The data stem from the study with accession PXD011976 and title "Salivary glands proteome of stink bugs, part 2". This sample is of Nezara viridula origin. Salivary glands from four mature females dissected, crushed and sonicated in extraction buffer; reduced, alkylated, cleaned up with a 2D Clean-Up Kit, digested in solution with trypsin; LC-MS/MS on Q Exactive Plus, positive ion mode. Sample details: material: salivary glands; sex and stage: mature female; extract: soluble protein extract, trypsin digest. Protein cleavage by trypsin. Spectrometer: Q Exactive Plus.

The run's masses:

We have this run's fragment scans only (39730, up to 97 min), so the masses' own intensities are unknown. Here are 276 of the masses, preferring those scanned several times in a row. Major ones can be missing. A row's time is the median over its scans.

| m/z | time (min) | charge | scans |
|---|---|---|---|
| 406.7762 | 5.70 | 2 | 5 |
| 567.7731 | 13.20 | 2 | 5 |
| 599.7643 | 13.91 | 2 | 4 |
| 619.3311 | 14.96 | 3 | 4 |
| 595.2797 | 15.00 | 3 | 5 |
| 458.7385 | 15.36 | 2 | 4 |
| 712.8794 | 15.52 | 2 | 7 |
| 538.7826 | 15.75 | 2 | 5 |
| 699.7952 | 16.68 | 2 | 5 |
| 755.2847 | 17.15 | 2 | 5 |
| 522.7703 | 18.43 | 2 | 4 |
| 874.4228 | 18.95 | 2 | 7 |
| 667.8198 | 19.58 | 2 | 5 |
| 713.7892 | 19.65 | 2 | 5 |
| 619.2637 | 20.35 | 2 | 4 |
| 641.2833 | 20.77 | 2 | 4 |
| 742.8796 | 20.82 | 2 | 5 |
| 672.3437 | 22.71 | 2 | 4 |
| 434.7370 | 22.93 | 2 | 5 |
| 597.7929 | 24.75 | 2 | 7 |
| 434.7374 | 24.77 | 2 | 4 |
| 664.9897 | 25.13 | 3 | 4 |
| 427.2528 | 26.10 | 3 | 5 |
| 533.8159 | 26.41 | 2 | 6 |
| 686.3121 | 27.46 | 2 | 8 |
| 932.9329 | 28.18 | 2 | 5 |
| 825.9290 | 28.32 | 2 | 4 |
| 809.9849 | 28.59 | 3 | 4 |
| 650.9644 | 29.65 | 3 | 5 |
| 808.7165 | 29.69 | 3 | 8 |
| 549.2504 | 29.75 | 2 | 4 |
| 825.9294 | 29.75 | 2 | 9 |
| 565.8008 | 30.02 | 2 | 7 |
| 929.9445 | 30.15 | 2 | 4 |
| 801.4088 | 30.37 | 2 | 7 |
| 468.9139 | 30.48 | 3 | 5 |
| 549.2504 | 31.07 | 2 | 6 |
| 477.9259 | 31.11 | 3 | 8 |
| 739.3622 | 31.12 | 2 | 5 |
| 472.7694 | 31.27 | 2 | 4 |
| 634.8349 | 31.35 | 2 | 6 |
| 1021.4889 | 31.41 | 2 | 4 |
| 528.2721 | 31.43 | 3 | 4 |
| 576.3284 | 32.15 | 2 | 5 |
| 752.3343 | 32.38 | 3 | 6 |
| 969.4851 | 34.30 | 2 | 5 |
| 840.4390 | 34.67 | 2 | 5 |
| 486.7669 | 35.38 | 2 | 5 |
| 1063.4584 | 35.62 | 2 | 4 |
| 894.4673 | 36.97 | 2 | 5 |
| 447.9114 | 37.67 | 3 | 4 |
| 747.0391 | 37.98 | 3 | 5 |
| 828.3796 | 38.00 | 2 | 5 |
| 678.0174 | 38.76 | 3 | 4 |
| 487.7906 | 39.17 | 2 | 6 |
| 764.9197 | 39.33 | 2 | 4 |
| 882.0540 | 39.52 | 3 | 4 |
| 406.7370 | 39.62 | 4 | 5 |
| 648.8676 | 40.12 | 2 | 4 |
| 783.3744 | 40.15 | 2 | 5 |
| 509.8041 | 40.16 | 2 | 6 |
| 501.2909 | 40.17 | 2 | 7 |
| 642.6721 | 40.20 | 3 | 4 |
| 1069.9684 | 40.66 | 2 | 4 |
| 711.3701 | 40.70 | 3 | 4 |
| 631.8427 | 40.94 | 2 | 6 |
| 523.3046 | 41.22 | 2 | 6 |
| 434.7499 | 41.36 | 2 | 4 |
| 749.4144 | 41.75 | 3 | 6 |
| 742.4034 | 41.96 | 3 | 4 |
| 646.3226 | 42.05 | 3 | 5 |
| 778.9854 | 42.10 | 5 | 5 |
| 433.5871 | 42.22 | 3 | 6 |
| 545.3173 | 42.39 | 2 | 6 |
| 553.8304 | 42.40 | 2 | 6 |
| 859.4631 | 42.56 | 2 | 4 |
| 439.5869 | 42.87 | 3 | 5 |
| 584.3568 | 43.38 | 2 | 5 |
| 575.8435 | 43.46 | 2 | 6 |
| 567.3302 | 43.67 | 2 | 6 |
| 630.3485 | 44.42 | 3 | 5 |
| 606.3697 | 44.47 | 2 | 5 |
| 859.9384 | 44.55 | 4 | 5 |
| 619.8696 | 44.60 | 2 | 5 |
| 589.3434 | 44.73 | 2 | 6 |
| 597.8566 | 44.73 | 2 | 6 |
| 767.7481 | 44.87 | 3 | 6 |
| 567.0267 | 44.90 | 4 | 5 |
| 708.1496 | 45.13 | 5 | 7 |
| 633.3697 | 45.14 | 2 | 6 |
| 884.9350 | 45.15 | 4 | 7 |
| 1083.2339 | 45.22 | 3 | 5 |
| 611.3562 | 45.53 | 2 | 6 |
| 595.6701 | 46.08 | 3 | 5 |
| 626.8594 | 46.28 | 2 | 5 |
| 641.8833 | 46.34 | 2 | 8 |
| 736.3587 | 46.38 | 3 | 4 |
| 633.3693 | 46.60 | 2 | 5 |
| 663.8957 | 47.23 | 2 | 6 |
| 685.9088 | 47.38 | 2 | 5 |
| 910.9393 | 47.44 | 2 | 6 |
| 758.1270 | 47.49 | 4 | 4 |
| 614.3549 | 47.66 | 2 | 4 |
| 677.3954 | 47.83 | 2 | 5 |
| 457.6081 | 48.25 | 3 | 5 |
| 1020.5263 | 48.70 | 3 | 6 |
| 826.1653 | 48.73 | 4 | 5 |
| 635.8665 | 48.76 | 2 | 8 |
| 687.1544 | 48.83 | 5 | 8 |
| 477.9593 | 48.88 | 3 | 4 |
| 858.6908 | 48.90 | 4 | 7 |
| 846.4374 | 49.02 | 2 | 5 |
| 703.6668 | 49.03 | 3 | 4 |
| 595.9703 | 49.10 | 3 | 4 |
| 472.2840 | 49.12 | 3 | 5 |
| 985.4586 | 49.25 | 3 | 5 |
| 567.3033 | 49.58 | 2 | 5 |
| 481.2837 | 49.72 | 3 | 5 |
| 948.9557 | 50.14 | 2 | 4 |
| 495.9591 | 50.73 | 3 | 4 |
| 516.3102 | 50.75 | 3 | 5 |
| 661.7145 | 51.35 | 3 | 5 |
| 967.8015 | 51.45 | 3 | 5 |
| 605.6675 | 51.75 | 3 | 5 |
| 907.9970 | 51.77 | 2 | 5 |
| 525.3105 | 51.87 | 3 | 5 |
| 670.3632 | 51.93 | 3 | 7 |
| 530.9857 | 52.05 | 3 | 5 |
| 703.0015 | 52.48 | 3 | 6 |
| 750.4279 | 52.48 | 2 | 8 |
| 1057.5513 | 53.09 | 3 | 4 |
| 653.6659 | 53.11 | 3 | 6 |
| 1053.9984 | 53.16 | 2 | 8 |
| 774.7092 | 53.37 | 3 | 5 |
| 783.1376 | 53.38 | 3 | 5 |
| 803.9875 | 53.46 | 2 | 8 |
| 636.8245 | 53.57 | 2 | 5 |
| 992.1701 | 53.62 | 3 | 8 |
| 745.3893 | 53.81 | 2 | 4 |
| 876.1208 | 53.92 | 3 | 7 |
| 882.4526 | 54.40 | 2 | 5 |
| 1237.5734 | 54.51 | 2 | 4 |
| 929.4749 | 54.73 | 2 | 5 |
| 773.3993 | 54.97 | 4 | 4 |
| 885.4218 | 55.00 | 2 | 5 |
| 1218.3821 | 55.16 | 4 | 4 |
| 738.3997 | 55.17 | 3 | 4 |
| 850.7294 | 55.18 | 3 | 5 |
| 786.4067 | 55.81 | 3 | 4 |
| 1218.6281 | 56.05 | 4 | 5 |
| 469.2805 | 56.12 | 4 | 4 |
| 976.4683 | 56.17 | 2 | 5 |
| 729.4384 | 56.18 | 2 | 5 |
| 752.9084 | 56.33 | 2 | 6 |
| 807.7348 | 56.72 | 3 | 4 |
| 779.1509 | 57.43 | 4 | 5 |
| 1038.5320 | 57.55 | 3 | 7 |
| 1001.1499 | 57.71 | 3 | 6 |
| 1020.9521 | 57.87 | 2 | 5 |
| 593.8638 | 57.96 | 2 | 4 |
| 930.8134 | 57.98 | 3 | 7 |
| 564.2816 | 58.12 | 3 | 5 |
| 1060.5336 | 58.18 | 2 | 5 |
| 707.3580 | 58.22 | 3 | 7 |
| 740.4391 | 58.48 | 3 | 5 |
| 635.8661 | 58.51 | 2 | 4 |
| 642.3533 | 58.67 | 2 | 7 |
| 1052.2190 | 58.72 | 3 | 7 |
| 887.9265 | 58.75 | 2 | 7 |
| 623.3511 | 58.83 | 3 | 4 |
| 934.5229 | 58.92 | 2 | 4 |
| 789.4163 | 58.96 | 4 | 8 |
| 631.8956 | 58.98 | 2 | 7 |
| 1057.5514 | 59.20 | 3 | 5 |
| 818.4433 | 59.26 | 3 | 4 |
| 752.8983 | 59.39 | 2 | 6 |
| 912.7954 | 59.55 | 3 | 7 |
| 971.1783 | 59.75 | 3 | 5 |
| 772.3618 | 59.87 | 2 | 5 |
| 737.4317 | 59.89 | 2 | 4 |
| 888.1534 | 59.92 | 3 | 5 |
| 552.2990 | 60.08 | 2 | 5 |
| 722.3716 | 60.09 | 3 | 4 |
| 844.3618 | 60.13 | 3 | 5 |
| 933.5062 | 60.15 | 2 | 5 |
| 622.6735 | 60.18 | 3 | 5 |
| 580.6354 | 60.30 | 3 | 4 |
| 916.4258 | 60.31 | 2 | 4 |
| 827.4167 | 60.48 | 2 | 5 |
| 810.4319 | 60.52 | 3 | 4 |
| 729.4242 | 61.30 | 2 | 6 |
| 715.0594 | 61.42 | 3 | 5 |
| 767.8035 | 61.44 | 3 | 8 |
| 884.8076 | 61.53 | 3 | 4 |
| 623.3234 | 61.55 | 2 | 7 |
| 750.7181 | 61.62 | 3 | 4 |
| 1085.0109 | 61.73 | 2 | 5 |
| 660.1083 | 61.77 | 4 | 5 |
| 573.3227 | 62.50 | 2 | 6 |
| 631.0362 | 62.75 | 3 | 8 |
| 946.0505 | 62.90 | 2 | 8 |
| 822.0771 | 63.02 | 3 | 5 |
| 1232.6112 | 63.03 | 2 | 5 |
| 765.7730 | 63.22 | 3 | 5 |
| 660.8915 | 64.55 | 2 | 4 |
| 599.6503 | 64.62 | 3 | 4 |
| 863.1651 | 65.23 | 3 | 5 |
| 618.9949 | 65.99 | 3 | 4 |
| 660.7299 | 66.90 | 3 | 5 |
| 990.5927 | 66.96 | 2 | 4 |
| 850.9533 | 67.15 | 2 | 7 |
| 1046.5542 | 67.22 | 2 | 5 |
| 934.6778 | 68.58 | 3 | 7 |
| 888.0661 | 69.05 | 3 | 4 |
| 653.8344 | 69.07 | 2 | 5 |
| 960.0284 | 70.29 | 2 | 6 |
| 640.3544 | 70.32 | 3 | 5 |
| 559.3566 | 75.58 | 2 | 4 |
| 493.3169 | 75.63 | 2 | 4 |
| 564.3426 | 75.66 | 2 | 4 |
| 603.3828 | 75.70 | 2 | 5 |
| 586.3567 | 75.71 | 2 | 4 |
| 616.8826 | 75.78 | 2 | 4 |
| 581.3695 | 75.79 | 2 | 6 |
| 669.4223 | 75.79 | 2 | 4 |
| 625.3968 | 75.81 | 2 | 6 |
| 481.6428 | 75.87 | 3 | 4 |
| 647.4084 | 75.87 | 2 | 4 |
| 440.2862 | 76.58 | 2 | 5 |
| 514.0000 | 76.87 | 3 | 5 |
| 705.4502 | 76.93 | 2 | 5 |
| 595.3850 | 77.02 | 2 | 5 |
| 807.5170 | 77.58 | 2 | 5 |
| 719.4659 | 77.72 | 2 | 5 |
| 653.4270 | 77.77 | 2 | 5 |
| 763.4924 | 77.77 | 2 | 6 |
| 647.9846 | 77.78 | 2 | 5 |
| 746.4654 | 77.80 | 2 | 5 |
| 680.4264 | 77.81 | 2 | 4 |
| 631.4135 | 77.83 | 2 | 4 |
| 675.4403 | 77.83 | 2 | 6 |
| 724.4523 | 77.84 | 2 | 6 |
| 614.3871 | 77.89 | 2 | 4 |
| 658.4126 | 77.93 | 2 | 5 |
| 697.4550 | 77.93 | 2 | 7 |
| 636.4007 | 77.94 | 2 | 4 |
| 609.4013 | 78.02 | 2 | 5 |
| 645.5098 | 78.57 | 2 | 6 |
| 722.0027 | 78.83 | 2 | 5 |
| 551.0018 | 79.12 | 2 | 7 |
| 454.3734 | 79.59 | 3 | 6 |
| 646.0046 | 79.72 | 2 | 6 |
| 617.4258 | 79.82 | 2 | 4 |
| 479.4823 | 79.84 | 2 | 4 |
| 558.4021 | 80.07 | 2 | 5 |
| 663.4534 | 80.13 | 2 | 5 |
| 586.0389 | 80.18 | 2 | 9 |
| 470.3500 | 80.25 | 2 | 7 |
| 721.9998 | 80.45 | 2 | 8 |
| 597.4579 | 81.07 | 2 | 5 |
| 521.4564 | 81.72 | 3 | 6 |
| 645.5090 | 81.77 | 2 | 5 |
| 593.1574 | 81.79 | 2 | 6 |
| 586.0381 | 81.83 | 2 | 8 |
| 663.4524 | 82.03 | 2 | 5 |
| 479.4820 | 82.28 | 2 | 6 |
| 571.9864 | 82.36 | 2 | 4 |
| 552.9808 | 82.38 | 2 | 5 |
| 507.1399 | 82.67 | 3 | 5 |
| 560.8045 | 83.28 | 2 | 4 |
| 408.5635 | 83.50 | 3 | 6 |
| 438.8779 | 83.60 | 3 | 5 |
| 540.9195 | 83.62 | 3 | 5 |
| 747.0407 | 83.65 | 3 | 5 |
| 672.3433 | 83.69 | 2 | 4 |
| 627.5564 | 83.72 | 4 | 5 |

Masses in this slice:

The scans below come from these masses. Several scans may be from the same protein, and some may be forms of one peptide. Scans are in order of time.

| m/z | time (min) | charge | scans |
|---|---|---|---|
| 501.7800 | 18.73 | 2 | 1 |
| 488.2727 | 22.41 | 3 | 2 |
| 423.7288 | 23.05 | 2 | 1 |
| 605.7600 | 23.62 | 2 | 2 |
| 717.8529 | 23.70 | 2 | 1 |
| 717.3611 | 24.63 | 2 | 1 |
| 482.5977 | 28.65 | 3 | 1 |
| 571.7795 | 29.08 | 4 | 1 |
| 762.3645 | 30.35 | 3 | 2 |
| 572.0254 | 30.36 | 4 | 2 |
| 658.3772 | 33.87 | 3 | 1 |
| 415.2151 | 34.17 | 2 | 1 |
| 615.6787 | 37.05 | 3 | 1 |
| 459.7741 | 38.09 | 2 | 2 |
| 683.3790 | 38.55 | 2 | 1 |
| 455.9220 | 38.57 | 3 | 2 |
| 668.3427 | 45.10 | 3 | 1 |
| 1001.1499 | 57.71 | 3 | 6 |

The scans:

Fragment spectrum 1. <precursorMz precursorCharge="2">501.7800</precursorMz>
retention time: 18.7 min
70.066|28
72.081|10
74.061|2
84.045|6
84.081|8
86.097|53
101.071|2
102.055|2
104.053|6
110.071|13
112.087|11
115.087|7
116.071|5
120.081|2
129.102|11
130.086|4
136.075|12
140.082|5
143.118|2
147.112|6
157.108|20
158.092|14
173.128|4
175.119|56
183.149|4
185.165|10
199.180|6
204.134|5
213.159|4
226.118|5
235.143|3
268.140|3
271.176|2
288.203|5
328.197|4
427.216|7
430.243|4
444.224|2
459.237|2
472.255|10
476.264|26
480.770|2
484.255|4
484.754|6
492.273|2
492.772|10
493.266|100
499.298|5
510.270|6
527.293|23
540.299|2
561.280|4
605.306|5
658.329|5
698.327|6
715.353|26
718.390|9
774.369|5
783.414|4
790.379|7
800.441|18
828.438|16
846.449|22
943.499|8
Annotated peaks:
175.119  y1
288.203  y2
476.264  y4
605.306  y5
718.390  y6
846.449  y7
527.293  b4
658.329  b5
715.353  b6
828.438  b7
157.108  y1-H2O
158.092  y1-NH3
271.176  y2-NH3
328.197  y3-NH3
459.237  y4-NH3
268.140  b2-NH3
510.270  b4-NH3
698.327  b6-NH3
499.298  a4
800.441  a7
492.772  p-H2O 2+
493.266  p-NH3 2+
84.045  imm(E-H2O)
86.097  imm(L/I)
101.071  imm(Q)
102.055  imm(E)
104.053  imm(M)
112.087  imm(R-NH3)
Candidates, best first:
1) RQLEMGIR	99%
Protein: Uncharacterized protein (NEZAVI_LOCUS3164, A0A9P0E7K1)

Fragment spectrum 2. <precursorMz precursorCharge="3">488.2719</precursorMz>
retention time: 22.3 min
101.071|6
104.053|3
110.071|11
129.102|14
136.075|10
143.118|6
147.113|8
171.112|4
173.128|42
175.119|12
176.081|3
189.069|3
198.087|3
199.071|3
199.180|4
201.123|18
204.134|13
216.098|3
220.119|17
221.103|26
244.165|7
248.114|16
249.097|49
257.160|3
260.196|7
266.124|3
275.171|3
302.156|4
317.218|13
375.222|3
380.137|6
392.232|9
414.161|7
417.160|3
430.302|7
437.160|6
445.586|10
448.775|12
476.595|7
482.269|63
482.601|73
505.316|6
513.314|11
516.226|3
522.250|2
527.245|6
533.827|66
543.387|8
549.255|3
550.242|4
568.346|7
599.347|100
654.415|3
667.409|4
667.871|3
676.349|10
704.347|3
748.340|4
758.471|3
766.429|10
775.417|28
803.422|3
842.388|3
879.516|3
Annotated peaks:
175.119  y1
513.314  y4
257.160  y4 2+
392.232  y7 2+
448.775  y8 2+
505.316  y9 2+
533.827  y10 2+
599.347  y11 2+
667.871  y12 2+
445.586  y12 3+
266.124  b2
766.429  y7-NH3
879.516  y8-NH3
248.114  b2-H2O
249.097  b2-NH3
380.137  b3-NH3
437.160  b4-NH3
549.255  b5-H2O
550.242  b5-NH3
101.071  a1
482.269  p-H2O 3+
482.601  p-NH3 3+
143.118  int GL-CO
171.112  int GL
189.069  int MG
104.053  imm(M)
110.071  imm(H)
Candidates, best first:
1) QHMGLLGGRPLQR	99%
Protein: Uncharacterized protein (NEZAVI_LOCUS3164, A0A9P0E7K1)

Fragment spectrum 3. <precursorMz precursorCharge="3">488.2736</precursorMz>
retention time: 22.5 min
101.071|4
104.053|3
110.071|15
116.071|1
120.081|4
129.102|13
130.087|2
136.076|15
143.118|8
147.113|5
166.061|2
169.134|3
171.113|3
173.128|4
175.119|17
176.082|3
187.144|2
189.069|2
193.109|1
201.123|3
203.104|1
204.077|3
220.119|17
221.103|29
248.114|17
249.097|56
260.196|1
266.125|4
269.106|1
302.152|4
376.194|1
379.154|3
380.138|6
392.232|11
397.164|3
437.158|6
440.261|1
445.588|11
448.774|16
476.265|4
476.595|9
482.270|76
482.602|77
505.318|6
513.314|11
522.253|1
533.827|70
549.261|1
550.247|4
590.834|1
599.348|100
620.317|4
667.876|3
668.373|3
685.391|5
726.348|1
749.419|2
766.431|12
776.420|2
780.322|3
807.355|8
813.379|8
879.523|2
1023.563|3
The same precursor as scan 2 and at about the same time. Recurring here: scan 2's y4, y7 2+, y8 2+, y9 2+, y10 2+, y11 2+, y12 2+ and y12 3+.
Annotated peaks:
175.119  y1
513.314  y4
392.232  y7 2+
448.774  y8 2+
505.318  y9 2+
533.827  y10 2+
599.348  y11 2+
667.876  y12 2+
445.588  y12 3+
266.125  b2
397.164  b3
766.431  y7-NH3
879.523  y8-NH3
440.261  y8-NH3 2+
590.834  y11-NH3 2+
248.114  b2-H2O
249.097  b2-NH3
379.154  b3-H2O
380.138  b3-NH3
437.158  b4-NH3
549.261  b5-H2O
550.247  b5-NH3
101.071  a1
482.270  p-H2O 3+
482.602  p-NH3 3+
143.118  int GL-CO
171.113  int GL
189.069  int MG
269.106  int HM
302.152  int MGL
104.053  imm(M)
110.071  imm(H)
668.373  y12 2+ 13C
Candidates, best first:
1) QHMGLLGGRPLQR	99%
Protein: Uncharacterized protein (NEZAVI_LOCUS3164, A0A9P0E7K1)

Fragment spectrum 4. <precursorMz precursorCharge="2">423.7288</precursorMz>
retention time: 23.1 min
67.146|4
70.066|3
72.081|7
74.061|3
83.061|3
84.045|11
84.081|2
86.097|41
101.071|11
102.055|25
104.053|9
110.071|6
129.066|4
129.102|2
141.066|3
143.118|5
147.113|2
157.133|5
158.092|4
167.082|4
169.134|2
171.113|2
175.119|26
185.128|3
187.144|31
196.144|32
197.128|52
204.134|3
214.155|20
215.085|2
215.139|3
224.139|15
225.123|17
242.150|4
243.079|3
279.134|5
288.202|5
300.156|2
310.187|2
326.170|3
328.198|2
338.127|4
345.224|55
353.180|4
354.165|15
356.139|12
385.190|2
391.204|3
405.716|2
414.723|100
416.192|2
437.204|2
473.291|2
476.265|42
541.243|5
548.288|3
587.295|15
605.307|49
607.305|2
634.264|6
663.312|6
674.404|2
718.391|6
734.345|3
Relative to scan 1, this peptide measures about 156.10 Da lighter. The peaks in common include scan 1's y1, y2, y4, y5 and y6.
Annotated peaks:
175.119  y1
288.202  y2
345.224  y3
476.265  y4
605.307  y5
718.391  y6
242.150  b2
158.092  y1-NH3
328.198  y3-NH3
587.295  y5-H2O
224.139  b2-H2O
225.123  b2-NH3
353.180  b3-H2O
354.165  b3-NH3
541.243  b5-H2O
101.071  a1
214.155  a2
414.723  p-H2O 2+
143.118  int GI-CO
171.113  int GI
84.045  imm(E-H2O)
86.097  imm(L/I)
102.055  imm(E)
104.053  imm(M)
Candidates, best first:
1) QLEMGIR	99%
Protein: Uncharacterized protein (NEZAVI_LOCUS3164, A0A9P0E7K1)
Probably co-isolated: LADLMER/2 at m/z 424.22, with b2 185.128, b3 300.156, y4 548.288, y5 663.312, y6 734.345

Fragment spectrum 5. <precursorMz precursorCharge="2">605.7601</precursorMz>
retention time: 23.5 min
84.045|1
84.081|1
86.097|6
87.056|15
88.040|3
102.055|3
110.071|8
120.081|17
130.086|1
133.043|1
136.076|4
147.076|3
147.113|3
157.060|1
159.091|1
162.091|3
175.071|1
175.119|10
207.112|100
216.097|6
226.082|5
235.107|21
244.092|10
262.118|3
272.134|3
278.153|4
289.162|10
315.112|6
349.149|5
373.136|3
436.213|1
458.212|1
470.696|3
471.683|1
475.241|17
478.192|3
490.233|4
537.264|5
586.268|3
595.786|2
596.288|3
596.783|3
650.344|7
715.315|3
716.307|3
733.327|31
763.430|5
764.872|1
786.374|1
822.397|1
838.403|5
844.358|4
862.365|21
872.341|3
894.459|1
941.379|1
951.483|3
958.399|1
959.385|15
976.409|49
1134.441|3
Annotated peaks:
175.119  y1
289.162  y2
475.241  y3
733.327  y5
862.365  y6
976.409  y7
235.107  b2
349.149  b3
478.192  b4
272.134  y2-NH3
458.212  y3-NH3
586.268  y4-H2O
715.315  y5-H2O
844.358  y6-H2O
958.399  y7-H2O
959.385  y7-NH3
207.112  a2
216.097  int NE-CO
226.082  int NE-H2O
244.092  int NE
262.118  int FN
373.136  int NEE
84.045  imm(E-H2O)
87.056  imm(N)
102.055  imm(E)
120.081  imm(F)
159.091  imm(W)
Candidates, best first:
1) SFNEEEWNR	99%
Protein: Uncharacterized protein (NEZAVI_LOCUS3164, A0A9P0E7K1)

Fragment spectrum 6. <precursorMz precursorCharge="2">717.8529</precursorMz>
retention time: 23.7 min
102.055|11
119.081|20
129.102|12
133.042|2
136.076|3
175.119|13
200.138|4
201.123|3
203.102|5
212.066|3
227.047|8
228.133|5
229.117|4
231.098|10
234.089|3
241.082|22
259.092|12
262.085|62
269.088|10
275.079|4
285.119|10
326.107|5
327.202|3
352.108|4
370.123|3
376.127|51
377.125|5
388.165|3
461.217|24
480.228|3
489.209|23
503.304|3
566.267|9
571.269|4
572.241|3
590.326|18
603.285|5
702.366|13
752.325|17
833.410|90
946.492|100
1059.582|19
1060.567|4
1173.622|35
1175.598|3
Annotated peaks:
175.119  y1
590.326  y5
833.410  y7
946.492  y8
1059.582  y9
1173.622  y10
262.085  b2
376.127  b3
489.209  b4
234.089  a2
461.217  a4
200.138  int NI-CO
201.123  int SI
228.133  int NI
229.117  int LN[Deamidated]
275.079  int C[Carbamidomethyl]N
388.165  int C[Carbamidomethyl]NI
133.042  imm(C(cam))
Candidates, best first:
1) TC[Carbamidomethyl]NILN[Deamidated]QSQSIR	95%
Protein: Uncharacterized protein (NEZAVI_LOCUS3164, A0A9P0E7K1)

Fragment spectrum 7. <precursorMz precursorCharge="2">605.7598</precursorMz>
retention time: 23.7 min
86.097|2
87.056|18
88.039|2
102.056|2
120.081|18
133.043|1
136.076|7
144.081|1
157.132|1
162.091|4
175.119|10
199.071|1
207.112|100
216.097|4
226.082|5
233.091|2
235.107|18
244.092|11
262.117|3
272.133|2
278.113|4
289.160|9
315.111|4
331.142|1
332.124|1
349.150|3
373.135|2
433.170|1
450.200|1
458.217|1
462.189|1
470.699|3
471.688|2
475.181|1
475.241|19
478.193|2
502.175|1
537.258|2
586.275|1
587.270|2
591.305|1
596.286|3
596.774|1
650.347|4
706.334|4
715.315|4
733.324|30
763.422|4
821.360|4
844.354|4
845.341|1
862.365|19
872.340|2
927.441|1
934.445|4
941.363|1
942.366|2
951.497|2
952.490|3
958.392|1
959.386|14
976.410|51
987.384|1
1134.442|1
Same precursor as scan 5 and at about the same time. The peaks in common include scan 5's b3, b4, y1, y2, y3, y5, y6 and y7.
Annotated peaks:
175.119  y1
289.160  y2
475.241  y3
733.324  y5
862.365  y6
976.410  y7
235.107  b2
349.150  b3
478.193  b4
272.133  y2-NH3
458.217  y3-NH3
586.275  y4-H2O
715.315  y5-H2O
844.354  y6-H2O
845.341  y6-NH3
958.392  y7-H2O
959.386  y7-NH3
331.142  b3-H2O
332.124  b3-NH3
207.112  a2
450.200  a4
216.097  int NE-CO
226.082  int NE-H2O
244.092  int NE
262.117  int FN
373.135  int NEE
502.175  int NEEE
87.056  imm(N)
102.056  imm(E)
120.081  imm(F)
Candidates, best first:
1) SFNEEEWNR	99%
Protein: Uncharacterized protein (NEZAVI_LOCUS3164, A0A9P0E7K1)

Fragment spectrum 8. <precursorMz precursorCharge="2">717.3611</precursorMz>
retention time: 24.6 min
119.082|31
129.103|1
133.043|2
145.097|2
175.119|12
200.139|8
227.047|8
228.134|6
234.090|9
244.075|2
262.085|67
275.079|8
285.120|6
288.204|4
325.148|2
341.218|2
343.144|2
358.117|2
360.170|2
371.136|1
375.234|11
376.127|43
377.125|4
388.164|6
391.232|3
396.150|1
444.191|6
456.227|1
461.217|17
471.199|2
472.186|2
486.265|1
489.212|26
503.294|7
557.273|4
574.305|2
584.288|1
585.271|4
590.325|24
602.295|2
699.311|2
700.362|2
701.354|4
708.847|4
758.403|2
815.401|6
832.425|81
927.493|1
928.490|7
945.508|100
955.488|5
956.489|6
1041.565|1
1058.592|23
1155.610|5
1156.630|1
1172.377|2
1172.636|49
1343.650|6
Relative to scan 6, the neutral mass is about 0.98 Da lighter. The peaks in common include scan 6's b2, b3, b4, y1 and y5. Moved by the same mass: that scan's y7 to 832.425, y8 to 945.508, y9 to 1058.592, y10 to 1172.636.
Annotated peaks:
175.119  y1
288.204  y2
375.234  y3
503.294  y4
590.325  y5
832.425  y7
945.508  y8
1058.592  y9
1172.636  y10
262.085  b2
376.127  b3
489.212  b4
602.295  b5
486.265  y4-NH3
701.354  y6-NH3
815.401  y7-NH3
927.493  y8-H2O
928.490  y8-NH3
1041.565  y9-NH3
1155.610  y10-NH3
244.075  b2-H2O
358.117  b3-H2O
471.199  b4-H2O
472.186  b4-NH3
584.288  b5-H2O
585.271  b5-NH3
699.311  b6-NH3
234.090  a2
461.217  a4
574.305  a5
708.847  p-NH3 2+
200.139  int NI-CO
228.134  int NI
275.079  int C[Carbamidomethyl]N
341.218  int NIL
388.164  int C[Carbamidomethyl]NI
133.043  imm(C(cam))
Candidates, best first:
1) TC[Carbamidomethyl]NILNQSQSIR	99%
Protein: Uncharacterized protein (NEZAVI_LOCUS3164, A0A9P0E7K1)

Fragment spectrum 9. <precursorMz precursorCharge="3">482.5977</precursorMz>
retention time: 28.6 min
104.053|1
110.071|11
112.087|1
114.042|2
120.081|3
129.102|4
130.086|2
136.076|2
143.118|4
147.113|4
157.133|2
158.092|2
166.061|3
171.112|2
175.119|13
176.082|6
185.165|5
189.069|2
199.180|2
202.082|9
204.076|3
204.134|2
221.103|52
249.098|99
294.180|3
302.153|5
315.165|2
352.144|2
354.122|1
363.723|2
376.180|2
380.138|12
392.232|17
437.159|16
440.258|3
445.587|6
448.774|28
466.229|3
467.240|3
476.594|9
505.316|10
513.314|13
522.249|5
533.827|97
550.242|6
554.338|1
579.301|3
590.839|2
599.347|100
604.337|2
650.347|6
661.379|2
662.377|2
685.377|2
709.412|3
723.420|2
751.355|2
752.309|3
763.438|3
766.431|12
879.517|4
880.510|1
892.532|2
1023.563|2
Against scan 2, the neutral mass is about 17.02 Da lighter. The peaks in common include scan 2's y1, y4, y7 2+, y8 2+, y9 2+, y10 2+, y11 2+ and y12 3+. Shifted by that mass: that scan's b2 to 249.098.
Annotated peaks:
175.119  y1
513.314  y4
363.723  y6 2+
392.232  y7 2+
448.774  y8 2+
505.316  y9 2+
533.827  y10 2+
599.347  y11 2+
445.587  y12 3+
249.098  b2
380.138  b3
437.159  b4
550.242  b5
467.240  b9 2+
158.092  y1-NH3
709.412  y6-NH3
766.431  y7-NH3
879.517  y8-NH3
440.258  y8-NH3 2+
590.839  y11-NH3 2+
221.103  a2
352.144  a3
522.249  a5
476.594  p-H2O 3+
143.118  int GL-CO
171.112  int GL
189.069  int MG
302.153  int MGL
104.053  imm(M)
110.071  imm(H)
112.087  imm(R-NH3)
Candidates, best first:
1) [Gln->pyro-Glu]-QHMGLLGGRPLQR	99%
Protein: Uncharacterized protein (NEZAVI_LOCUS3164, A0A9P0E7K1)

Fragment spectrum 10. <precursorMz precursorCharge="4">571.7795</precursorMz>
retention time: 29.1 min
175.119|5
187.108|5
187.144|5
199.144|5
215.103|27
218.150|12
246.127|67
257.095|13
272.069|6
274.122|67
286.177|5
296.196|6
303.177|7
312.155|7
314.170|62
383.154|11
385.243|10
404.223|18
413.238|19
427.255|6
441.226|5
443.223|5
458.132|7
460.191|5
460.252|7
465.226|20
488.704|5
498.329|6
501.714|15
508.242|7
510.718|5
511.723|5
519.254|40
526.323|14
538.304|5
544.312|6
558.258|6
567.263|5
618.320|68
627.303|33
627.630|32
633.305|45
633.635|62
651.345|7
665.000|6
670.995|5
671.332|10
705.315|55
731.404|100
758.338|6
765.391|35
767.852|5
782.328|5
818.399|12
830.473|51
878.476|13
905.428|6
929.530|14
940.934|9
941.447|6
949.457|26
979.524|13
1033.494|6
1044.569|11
Annotated peaks:
218.150  y2
651.345  y7
765.391  y8
878.476  y9
979.524  y10
949.457  y19 2+
633.305  y19 3+
670.995  y20 3+
274.122  b2
519.254  b10 2+
940.934  y19-NH3 2+
246.127  a2
633.635  y19 3+ 13C
671.332  y20 3+ 13C
Candidates, best first:
1) IC[Carbamidomethyl]IPGTHNSGMHTLNGGTAFAK	90%
Protein: Uncharacterized protein (NEZAVI_LOCUS3164, A0A9P0E7K1)

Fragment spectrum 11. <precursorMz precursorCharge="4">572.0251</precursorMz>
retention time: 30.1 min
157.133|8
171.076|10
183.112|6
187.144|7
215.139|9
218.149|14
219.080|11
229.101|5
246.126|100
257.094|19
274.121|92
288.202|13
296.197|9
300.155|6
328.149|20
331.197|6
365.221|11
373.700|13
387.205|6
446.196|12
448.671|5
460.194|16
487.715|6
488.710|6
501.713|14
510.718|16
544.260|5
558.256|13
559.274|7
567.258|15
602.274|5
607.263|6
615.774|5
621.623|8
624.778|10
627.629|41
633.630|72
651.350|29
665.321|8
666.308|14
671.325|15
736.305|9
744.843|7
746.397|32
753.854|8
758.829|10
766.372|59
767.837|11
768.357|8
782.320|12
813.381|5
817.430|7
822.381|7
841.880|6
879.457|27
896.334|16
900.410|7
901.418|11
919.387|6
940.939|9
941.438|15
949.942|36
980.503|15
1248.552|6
Against scan 10, this peptide measures about 0.98 Da heavier. Recurring here: scan 10's b2, y2 and y7. Shifted by that mass, divided by the ion's charge: scan 10's y8 to 766.372, y9 to 879.457, y10 to 980.503, y19 2+ to 949.942, y19 3+ to 633.630.
Annotated peaks:
218.149  y2
365.221  y3
183.112  y3 2+
651.350  y7
766.372  y8
879.457  y9
980.503  y10
753.854  y15 2+
822.381  y16 2+
901.418  y18 2+
949.942  y19 2+
633.630  y19 3+
671.325  y20 3+
274.121  b2
387.205  b3
744.843  y15-H2O 2+
813.381  y16-H2O 2+
940.939  y19-H2O 2+
246.126  a2
187.144  int TL-CO
215.139  int TL
941.438  y19-H2O 2+ 13C
Candidates, best first:
1) IC[Carbamidomethyl]IPGTHNSGMHTLN[Deamidated]GGTAFAK	99%
Protein: Uncharacterized protein (NEZAVI_LOCUS3164, A0A9P0E7K1)

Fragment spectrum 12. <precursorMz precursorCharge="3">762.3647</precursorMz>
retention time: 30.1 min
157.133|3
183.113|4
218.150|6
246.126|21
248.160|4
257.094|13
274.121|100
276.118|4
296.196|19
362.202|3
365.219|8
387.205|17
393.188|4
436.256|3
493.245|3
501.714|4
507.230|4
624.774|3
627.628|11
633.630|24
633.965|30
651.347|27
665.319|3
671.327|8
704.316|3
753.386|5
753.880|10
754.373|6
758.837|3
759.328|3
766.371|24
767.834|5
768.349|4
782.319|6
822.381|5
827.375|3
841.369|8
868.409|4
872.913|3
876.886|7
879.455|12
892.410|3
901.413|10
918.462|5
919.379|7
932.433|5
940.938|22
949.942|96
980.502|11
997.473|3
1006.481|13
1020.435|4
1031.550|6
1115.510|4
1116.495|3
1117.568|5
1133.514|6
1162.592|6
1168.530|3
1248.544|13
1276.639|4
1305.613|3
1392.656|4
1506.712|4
Same neutral mass as scan 11, at another charge and at about the same time. The peaks in common include scan 11's y8, y9, y10, y16 2+, y18 2+, y19 2+, y19 3+ and y20 3+.
Annotated peaks:
218.150  y2
365.219  y3
183.113  y3 2+
436.256  y4
651.347  y7
766.371  y8
879.455  y9
980.502  y10
1117.568  y11
1305.613  y13
1392.656  y14
1506.712  y15
822.381  y16 2+
872.913  y17 2+
901.413  y18 2+
949.942  y19 2+
633.630  y19 3+
1006.481  y20 2+
671.327  y20 3+
274.121  b2
387.205  b3
1168.530  b11
892.410  y18-H2O 2+
940.938  y19-H2O 2+
997.473  y20-H2O 2+
246.126  a2
393.188  int PGTH
507.230  int PGTHN
633.965  y19 3+ 13C
Candidates, best first:
1) IC[Carbamidomethyl]IPGTHNSGMHTLN[Deamidated]GGTAFAK	99%
Protein: Uncharacterized protein (NEZAVI_LOCUS3164, A0A9P0E7K1)

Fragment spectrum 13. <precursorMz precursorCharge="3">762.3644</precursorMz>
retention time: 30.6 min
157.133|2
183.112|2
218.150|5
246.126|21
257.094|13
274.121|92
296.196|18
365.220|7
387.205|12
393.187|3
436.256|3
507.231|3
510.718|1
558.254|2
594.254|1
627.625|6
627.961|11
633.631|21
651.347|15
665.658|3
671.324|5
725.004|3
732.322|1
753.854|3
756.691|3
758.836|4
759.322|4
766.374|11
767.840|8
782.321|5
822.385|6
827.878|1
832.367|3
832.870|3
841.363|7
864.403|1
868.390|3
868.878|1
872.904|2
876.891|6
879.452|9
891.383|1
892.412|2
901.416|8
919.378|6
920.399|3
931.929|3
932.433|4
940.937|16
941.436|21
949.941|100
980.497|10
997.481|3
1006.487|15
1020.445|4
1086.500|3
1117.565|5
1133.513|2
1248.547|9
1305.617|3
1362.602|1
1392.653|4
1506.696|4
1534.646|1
The same neutral mass as scan 11, at another charge and at about the same time. Recurring here: scan 11's y9, y10, y15 2+, y16 2+, y18 2+, y19 2+, y19 3+ and y20 3+.
Annotated peaks:
218.150  y2
365.220  y3
183.112  y3 2+
436.256  y4
651.347  y7
766.374  y8
879.452  y9
980.497  y10
1117.565  y11
1305.617  y13
1392.653  y14
1506.696  y15
753.854  y15 2+
822.385  y16 2+
872.904  y17 2+
901.416  y18 2+
949.941  y19 2+
633.631  y19 3+
1006.487  y20 2+
671.324  y20 3+
1086.500  y21 2+
274.121  b2
387.205  b3
864.403  y17-NH3 2+
892.412  y18-H2O 2+
940.937  y19-H2O 2+
941.436  y19-NH3 2+
997.481  y20-H2O 2+
1020.445  b10-NH3
246.126  a2
756.691  p-NH3 3+
393.187  int PGTH
507.231  int PGTHN
Candidates, best first:
1) IC[Carbamidomethyl]IPGTHNSGMHTLN[Deamidated]GGTAFAK	99%
Protein: Uncharacterized protein (NEZAVI_LOCUS3164, A0A9P0E7K1)

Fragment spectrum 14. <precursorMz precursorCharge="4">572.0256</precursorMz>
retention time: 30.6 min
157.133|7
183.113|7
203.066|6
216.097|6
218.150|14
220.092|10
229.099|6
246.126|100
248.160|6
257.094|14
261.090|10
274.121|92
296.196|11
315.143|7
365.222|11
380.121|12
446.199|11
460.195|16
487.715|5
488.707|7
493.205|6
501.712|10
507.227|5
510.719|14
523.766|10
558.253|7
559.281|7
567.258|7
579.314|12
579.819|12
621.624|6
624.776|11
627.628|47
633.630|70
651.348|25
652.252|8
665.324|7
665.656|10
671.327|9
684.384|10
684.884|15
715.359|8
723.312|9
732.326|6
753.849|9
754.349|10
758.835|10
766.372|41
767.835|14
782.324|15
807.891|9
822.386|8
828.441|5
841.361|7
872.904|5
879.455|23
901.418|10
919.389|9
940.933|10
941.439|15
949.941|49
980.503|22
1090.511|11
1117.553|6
The same neutral mass as scan 12, in a different charge state and at about the same time. Recurring here: scan 12's y10, y11, y16 2+, y17 2+, y18 2+, y19 2+, y19 3+ and y20 3+.
Annotated peaks:
218.150  y2
365.222  y3
183.113  y3 2+
651.348  y7
766.372  y8
879.455  y9
980.503  y10
1117.553  y11
559.281  y11 2+
753.849  y15 2+
822.386  y16 2+
872.904  y17 2+
901.418  y18 2+
949.941  y19 2+
633.630  y19 3+
671.327  y20 3+
274.121  b2
940.933  y19-H2O 2+
941.439  y19-NH3 2+
246.126  a2
216.097  int GGT
507.227  int PGTHN
754.349  y15 2+ 13C
Candidates, best first:
1) IC[Carbamidomethyl]IPGTHNSGMHTLN[Deamidated]GGTAFAK	99%
Protein: Uncharacterized protein (NEZAVI_LOCUS3164, A0A9P0E7K1)

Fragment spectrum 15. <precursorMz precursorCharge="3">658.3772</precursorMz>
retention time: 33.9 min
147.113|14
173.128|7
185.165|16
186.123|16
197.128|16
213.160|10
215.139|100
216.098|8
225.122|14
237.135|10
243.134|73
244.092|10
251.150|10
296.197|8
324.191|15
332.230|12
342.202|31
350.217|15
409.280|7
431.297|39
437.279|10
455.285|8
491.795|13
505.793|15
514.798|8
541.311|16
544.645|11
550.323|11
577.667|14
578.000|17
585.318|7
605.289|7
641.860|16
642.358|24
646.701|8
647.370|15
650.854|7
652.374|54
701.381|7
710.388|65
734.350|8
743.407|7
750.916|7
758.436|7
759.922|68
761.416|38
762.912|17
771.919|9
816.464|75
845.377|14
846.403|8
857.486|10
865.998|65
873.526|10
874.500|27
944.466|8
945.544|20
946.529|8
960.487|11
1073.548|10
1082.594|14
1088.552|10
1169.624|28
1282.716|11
Annotated peaks:
147.113  y1
332.230  y3
431.297  y4
647.370  y6
324.191  y6 2+
761.416  y7
874.500  y8
945.544  y9
1082.594  y10
1169.624  y11
585.318  y11 2+
1282.716  y12
641.860  y12 2+
710.388  y13 2+
759.922  y14 2+
816.464  y15 2+
544.645  y15 3+
865.998  y16 2+
577.667  y16 3+
243.134  b2
342.202  b3
455.285  b4
514.798  b9 2+
550.323  b10 2+
771.919  b14 2+
743.407  y7-H2O
701.381  y13-H2O 2+
750.916  y14-H2O 2+
225.122  b2-H2O
437.279  b4-H2O
873.526  b8-H2O
505.793  b9-H2O 2+
541.311  b10-H2O 2+
762.912  b14-H2O 2+
215.139  a2
652.374  p-H2O 3+
185.165  int LV-CO
186.123  int GK
213.160  int LV
216.098  int NT
237.135  int VH
251.150  int HL
350.217  int IVH
578.000  y16 3+ 13C
642.358  y12 2+ 13C
Candidates, best first:
1) ELVIVHLSHALNTDVGKK	99%
Protein: Uncharacterized protein (NEZAVI_LOCUS3164, A0A9P0E7K1)

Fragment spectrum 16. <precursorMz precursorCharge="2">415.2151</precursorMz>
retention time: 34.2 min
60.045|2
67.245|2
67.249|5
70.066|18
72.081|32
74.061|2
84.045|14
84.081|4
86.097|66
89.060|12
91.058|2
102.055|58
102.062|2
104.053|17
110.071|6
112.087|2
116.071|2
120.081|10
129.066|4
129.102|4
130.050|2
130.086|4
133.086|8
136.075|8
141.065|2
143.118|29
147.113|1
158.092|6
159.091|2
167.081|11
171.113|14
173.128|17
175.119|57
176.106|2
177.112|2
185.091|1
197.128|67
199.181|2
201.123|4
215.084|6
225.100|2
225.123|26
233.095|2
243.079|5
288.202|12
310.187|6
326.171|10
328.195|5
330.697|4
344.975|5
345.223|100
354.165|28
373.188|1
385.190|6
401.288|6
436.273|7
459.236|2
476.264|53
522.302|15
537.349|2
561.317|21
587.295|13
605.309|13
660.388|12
Relative to scan 4, the neutral mass is about 17.03 Da lighter. Shared peaks include that scan's y1, y2, y3, y4 and y5. Moved by the same mass: scan 4's b2 to 225.123.
Annotated peaks:
175.119  y1
288.202  y2
345.223  y3
476.264  y4
605.309  y5
225.123  b2
354.165  b3
158.092  y1-NH3
328.195  y3-NH3
459.236  y4-NH3
587.295  y5-H2O
84.045  a1
197.128  a2
326.171  a3
143.118  int GI-CO
171.113  int GI
86.097  imm(L/I)
102.055  imm(E)
104.053  imm(M)
112.087  imm(R-NH3)
Candidates, best first:
1) [Gln->pyro-Glu]-QLEMGIR	99%
Protein: Uncharacterized protein (NEZAVI_LOCUS3164, A0A9P0E7K1)

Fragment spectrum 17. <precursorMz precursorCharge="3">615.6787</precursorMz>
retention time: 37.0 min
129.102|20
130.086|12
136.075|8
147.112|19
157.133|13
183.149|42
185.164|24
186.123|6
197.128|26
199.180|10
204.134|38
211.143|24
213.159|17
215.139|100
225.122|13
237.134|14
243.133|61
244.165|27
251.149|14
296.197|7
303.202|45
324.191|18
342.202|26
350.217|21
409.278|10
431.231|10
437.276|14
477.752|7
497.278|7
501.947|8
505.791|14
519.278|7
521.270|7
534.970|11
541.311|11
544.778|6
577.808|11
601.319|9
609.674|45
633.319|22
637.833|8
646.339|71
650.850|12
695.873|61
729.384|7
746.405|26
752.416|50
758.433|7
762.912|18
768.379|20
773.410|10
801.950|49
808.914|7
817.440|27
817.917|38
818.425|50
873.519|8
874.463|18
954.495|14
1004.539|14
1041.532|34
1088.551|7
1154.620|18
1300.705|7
Against scan 15, the neutral mass is about 128.10 Da lighter. Recurring here: that scan's b2, b3 and y1. Shifted by that mass: that scan's y3 to 204.134 (y2 here), y4 to 303.202 (y3 here), y6 to 519.278 (y5 here), y7 to 633.319 (y6 here), y8 to 746.405 (y7 here).
Annotated peaks:
147.112  y1
204.134  y2
303.202  y3
519.278  y5
633.319  y6
746.405  y7
817.440  y8
954.495  y9
477.752  y9 2+
1041.532  y10
521.270  y10 2+
1154.620  y11
577.808  y11 2+
646.339  y12 2+
695.873  y13 2+
752.416  y14 2+
501.947  y14 3+
801.950  y15 2+
534.970  y15 3+
243.133  b2
342.202  b3
129.102  y1-H2O
130.086  y1-NH3
186.123  y2-H2O
637.833  y12-NH3 2+
225.122  b2-H2O
324.191  b3-H2O
437.276  b4-H2O
873.519  b8-H2O
505.791  b9-H2O 2+
541.311  b10-H2O 2+
762.912  b14-H2O 2+
215.139  a2
609.674  p-H2O 3+
185.164  int LV-CO
213.159  int LV
237.134  int VH
251.149  int HL
350.217  int IVH
Candidates, best first:
1) ELVIVHLSHALNTDVGK	99%
Protein: Uncharacterized protein (NEZAVI_LOCUS3164, A0A9P0E7K1)

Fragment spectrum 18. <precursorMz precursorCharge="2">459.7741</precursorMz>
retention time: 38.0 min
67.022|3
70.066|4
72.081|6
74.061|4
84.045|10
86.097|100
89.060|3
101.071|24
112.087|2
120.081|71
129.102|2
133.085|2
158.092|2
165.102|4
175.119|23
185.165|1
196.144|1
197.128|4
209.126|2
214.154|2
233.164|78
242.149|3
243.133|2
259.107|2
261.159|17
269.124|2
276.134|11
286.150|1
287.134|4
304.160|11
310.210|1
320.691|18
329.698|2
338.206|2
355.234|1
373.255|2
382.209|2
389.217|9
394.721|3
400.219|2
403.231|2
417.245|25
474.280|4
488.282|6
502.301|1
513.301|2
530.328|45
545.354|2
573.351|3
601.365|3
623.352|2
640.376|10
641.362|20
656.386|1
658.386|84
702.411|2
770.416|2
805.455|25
Annotated peaks:
175.119  y1
304.160  y2
417.245  y3
530.328  y4
658.386  y5
329.698  y5 2+
805.455  y6
403.231  y6 2+
261.159  b2
389.217  b3
502.301  b4
158.092  y1-NH3
286.150  y2-H2O
287.134  y2-NH3
400.219  y3-NH3
513.301  y4-NH3
640.376  y5-H2O
641.362  y5-NH3
320.691  y5-H2O 2+
394.721  y6-NH3 2+
233.164  a2
214.154  int QL-CO
242.149  int QL
243.133  int LE
276.134  int FQ
355.234  int QLL
84.045  imm(E-H2O)
86.097  imm(L/I)
101.071  imm(Q)
112.087  imm(R-NH3)
120.081  imm(F)
Candidates, best first:
1) LFQLLER	99%
Protein: Uncharacterized protein (NEZAVI_LOCUS3164, A0A9P0E7K1)

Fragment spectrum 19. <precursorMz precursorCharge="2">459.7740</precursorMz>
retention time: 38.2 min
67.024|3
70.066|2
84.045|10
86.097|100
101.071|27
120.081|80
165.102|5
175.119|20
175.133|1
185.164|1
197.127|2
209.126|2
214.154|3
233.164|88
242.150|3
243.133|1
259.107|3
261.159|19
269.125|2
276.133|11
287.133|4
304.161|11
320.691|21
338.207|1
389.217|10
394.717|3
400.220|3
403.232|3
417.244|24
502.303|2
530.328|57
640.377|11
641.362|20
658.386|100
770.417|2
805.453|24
Same precursor as scan 18 and at about the same time. Recurring here: scan 18's b4, y1, y2, y3, y4, y5, y6 and y6 2+.
Annotated peaks:
175.119  y1
304.161  y2
417.244  y3
530.328  y4
658.386  y5
805.453  y6
403.232  y6 2+
261.159  b2
389.217  b3
502.303  b4
287.133  y2-NH3
400.220  y3-NH3
640.377  y5-H2O
641.362  y5-NH3
320.691  y5-H2O 2+
394.717  y6-NH3 2+
233.164  a2
214.154  int QL-CO
242.150  int QL
243.133  int LE
276.133  int FQ
84.045  imm(E-H2O)
86.097  imm(L/I)
101.071  imm(Q)
120.081  imm(F)
Candidates, best first:
1) LFQLLER	99%
Protein: Uncharacterized protein (NEZAVI_LOCUS3164, A0A9P0E7K1)

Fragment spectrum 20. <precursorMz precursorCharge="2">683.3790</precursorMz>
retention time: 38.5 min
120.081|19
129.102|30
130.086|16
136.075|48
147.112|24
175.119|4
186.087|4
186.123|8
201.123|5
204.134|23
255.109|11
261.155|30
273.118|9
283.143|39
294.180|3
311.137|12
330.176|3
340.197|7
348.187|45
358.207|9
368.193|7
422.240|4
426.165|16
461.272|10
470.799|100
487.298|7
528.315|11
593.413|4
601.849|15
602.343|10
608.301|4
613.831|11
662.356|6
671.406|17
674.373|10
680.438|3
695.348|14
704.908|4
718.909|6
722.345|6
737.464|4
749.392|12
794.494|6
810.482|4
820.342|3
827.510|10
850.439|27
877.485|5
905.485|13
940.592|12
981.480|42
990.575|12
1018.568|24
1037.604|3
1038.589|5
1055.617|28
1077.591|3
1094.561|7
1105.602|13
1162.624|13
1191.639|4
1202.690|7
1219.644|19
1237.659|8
Annotated peaks:
147.112  y1
204.134  y2
261.155  y3
348.187  y4
461.272  y5
671.406  y7
827.510  y8
940.592  y9
470.799  y9 2+
1055.617  y10
528.315  y10 2+
1202.690  y11
601.849  y11 2+
311.137  b2
426.165  b3
695.348  b5
905.485  b7
1018.568  b8
1105.602  b9
1162.624  b10
1219.644  b11
129.102  y1-H2O
130.086  y1-NH3
186.123  y2-H2O
330.176  y4-H2O
810.482  y8-NH3
1037.604  y10-H2O
1038.589  y10-NH3
283.143  a2
877.485  a7
990.575  a8
674.373  p-H2O 2+
201.123  int IS
120.081  imm(F)
136.075  imm(Y)
Candidates, best first:
1) YFDIRPIISGGK	99%
Protein: Uncharacterized protein (NEZAVI_LOCUS3164, A0A9P0E7K1)
Probably co-isolated: AGGSIMTFDQLAR/2 at m/z 683.84, with y1 175.119, b3 186.087, b4 273.118, y4 487.298, y6 749.392, y7 850.439, y8 981.480, y9 1094.561

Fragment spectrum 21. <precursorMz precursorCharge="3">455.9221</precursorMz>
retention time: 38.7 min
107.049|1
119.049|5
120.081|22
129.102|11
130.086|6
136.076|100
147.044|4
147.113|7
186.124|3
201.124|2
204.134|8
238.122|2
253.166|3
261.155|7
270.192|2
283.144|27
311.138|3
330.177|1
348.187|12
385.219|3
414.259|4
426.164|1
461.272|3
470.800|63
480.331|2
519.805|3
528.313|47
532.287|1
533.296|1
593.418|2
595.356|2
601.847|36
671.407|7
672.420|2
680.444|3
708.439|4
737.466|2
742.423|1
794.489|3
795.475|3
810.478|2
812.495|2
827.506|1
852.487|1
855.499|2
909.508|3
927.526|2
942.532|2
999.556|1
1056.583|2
The same neutral mass as scan 20, at another charge and at about the same time. The peaks in common include scan 20's y3, y4, y5, y7, y8, y9 2+, y10 2+ and y11 2+.
Annotated peaks:
147.113  y1
204.134  y2
261.155  y3
348.187  y4
461.272  y5
671.407  y7
827.506  y8
414.259  y8 2+
470.800  y9 2+
528.313  y10 2+
601.847  y11 2+
311.138  b2
426.164  b3
129.102  y1-H2O
130.086  y1-NH3
186.124  y2-H2O
330.177  y4-H2O
810.478  y8-NH3
519.805  y10-NH3 2+
283.144  a2
201.124  int IS
270.192  int IR
385.219  int DIR
480.331  int IRPI
532.287  int FDIR
120.081  imm(F)
136.076  imm(Y)
Candidates, best first:
1) YFDIRPIISGGK	99%
Protein: Uncharacterized protein (NEZAVI_LOCUS3164, A0A9P0E7K1)

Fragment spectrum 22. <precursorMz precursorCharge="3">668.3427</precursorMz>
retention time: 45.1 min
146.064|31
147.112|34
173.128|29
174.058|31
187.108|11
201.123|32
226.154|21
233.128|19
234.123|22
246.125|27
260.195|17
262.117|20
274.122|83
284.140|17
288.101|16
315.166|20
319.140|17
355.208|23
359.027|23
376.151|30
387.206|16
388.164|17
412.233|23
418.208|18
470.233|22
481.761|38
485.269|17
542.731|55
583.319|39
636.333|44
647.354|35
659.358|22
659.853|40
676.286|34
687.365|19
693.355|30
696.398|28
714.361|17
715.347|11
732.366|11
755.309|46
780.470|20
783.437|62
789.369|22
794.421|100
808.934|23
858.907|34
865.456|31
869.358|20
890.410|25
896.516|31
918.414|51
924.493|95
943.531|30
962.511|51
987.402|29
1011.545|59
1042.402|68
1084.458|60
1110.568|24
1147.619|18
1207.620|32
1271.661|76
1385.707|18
Annotated peaks:
147.112  y1
355.208  y3
470.233  y4
583.319  y5
696.398  y6
783.437  y7
896.516  y8
1011.545  y9
1271.661  y11
636.333  y11 2+
1385.707  y12
693.355  y12 2+
201.123  b2
315.166  b3
732.366  b7
714.361  b7-H2O
173.128  a2
319.140  int NFG
376.151  int PYD
418.208  int NFGV
Candidates, best first:
1) LSNFGVNPYDLSIIDHAK	99%
Protein: Lipocalin/cytosolic fatty-acid binding domain-containing protein (NEZAVI_LOCUS5301, A0A9P0EIH0)
Probably co-isolated: KPWPLTFSFGR/2 at m/z 668.36, with b2 226.154, b3 412.233, y8 924.493, y9 1110.568, y10 1207.620

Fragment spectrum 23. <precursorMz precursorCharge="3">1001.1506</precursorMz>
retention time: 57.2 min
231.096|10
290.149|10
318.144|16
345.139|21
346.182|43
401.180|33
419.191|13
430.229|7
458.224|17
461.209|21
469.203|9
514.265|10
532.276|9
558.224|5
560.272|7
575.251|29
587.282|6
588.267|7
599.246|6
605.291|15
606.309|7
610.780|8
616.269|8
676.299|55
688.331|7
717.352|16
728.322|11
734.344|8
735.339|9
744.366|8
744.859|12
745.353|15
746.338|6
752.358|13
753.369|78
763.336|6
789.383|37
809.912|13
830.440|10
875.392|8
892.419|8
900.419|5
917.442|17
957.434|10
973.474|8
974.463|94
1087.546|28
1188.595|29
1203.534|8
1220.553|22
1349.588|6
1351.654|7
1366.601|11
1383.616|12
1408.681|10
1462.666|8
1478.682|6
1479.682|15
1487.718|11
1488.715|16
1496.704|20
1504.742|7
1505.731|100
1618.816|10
Annotated peaks:
346.182  y3
461.209  y4
575.251  y5
676.299  y6
789.383  y7
917.442  y8
974.463  y9
1087.546  y10
1188.595  y11
1351.654  y12
1408.681  y13
1505.731  y14
753.369  y14 2+
1618.816  y15
809.912  y15 2+
231.096  b2
345.139  b3
458.224  b4
605.291  b5
752.358  b6
1220.553  b11
1383.616  b12
1496.704  b13
558.224  y5-NH3
900.419  y8-NH3
957.434  y9-NH3
1487.718  y14-H2O
1488.715  y14-NH3
744.366  y14-H2O 2+
744.859  y14-NH3 2+
587.282  b5-H2O
588.267  b5-NH3
734.344  b6-H2O
735.339  b6-NH3
1203.534  b11-NH3
1366.601  b12-NH3
1478.682  b13-H2O
1479.682  b13-NH3
430.229  a4
318.144  int PGY
419.191  int PGYT
532.276  int PGYTL
688.331  int PENAYL
Candidates, best first:
1) TENLFFGPENAYLPGYTLGQLTNN[Deamidated]GNR	95%
Protein: Uncharacterized protein (NEZAVI_LOCUS3164, A0A9P0E7K1)

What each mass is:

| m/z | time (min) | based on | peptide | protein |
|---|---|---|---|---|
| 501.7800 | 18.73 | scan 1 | RQLEMGIR | Uncharacterized protein (A0A9P0E7K1) |
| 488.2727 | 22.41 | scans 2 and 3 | QHMGLLGGRPLQR | Uncharacterized protein (A0A9P0E7K1) |
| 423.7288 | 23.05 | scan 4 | QLEMGIR | Uncharacterized protein (A0A9P0E7K1) |
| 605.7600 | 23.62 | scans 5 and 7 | SFNEEEWNR | Uncharacterized protein (A0A9P0E7K1) |
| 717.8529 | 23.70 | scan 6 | TC[Carbamidomethyl]NILN[Deamidated]QSQSIR | Uncharacterized protein (A0A9P0E7K1) |
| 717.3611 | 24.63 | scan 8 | TC[Carbamidomethyl]NILNQSQSIR | Uncharacterized protein (A0A9P0E7K1) |
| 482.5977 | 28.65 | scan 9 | [Gln->pyro-Glu]-QHMGLLGGRPLQR | Uncharacterized protein (A0A9P0E7K1) |
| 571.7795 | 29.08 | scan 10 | IC[Carbamidomethyl]IPGTHNSGMHTLNGGTAFAK | Uncharacterized protein (A0A9P0E7K1) |
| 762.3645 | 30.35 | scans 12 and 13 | IC[Carbamidomethyl]IPGTHNSGMHTLN[Deamidated]GGTAFAK | Uncharacterized protein (A0A9P0E7K1) |
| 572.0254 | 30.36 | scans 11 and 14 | IC[Carbamidomethyl]IPGTHNSGMHTLN[Deamidated]GGTAFAK | Uncharacterized protein (A0A9P0E7K1) |
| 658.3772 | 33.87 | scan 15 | ELVIVHLSHALNTDVGKK | Uncharacterized protein (A0A9P0E7K1) |
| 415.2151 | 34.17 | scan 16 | [Gln->pyro-Glu]-QLEMGIR | Uncharacterized protein (A0A9P0E7K1) |
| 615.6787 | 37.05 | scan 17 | ELVIVHLSHALNTDVGK | Uncharacterized protein (A0A9P0E7K1) |
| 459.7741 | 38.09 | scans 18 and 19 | LFQLLER | Uncharacterized protein (A0A9P0E7K1) |
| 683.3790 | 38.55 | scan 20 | YFDIRPIISGGK | Uncharacterized protein (A0A9P0E7K1) |
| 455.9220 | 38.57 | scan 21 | YFDIRPIISGGK | Uncharacterized protein (A0A9P0E7K1) |
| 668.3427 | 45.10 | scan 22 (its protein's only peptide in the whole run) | LSNFGVNPYDLSIIDHAK | Lipocalin/cytosolic fatty-acid binding domain-containing protein (A0A9P0EIH0) (rests on one peptide) |
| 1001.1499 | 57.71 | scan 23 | TENLFFGPENAYLPGYTLGQLTNN[Deamidated]GNR | Uncharacterized protein (A0A9P0E7K1) |

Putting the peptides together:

- Scans 1, 2, 3, 4, 5, 6, 7, 8, 9, 10, 11, 12, 13, 14, 15, 16, 17, 18, 19, 20, 21 and 23: 11 peptides of Uncharacterized protein (NEZAVI_LOCUS3164, A0A9P0E7K1). These scans cover residues 32-98, 136-153 and 156-198 of its 341 residues.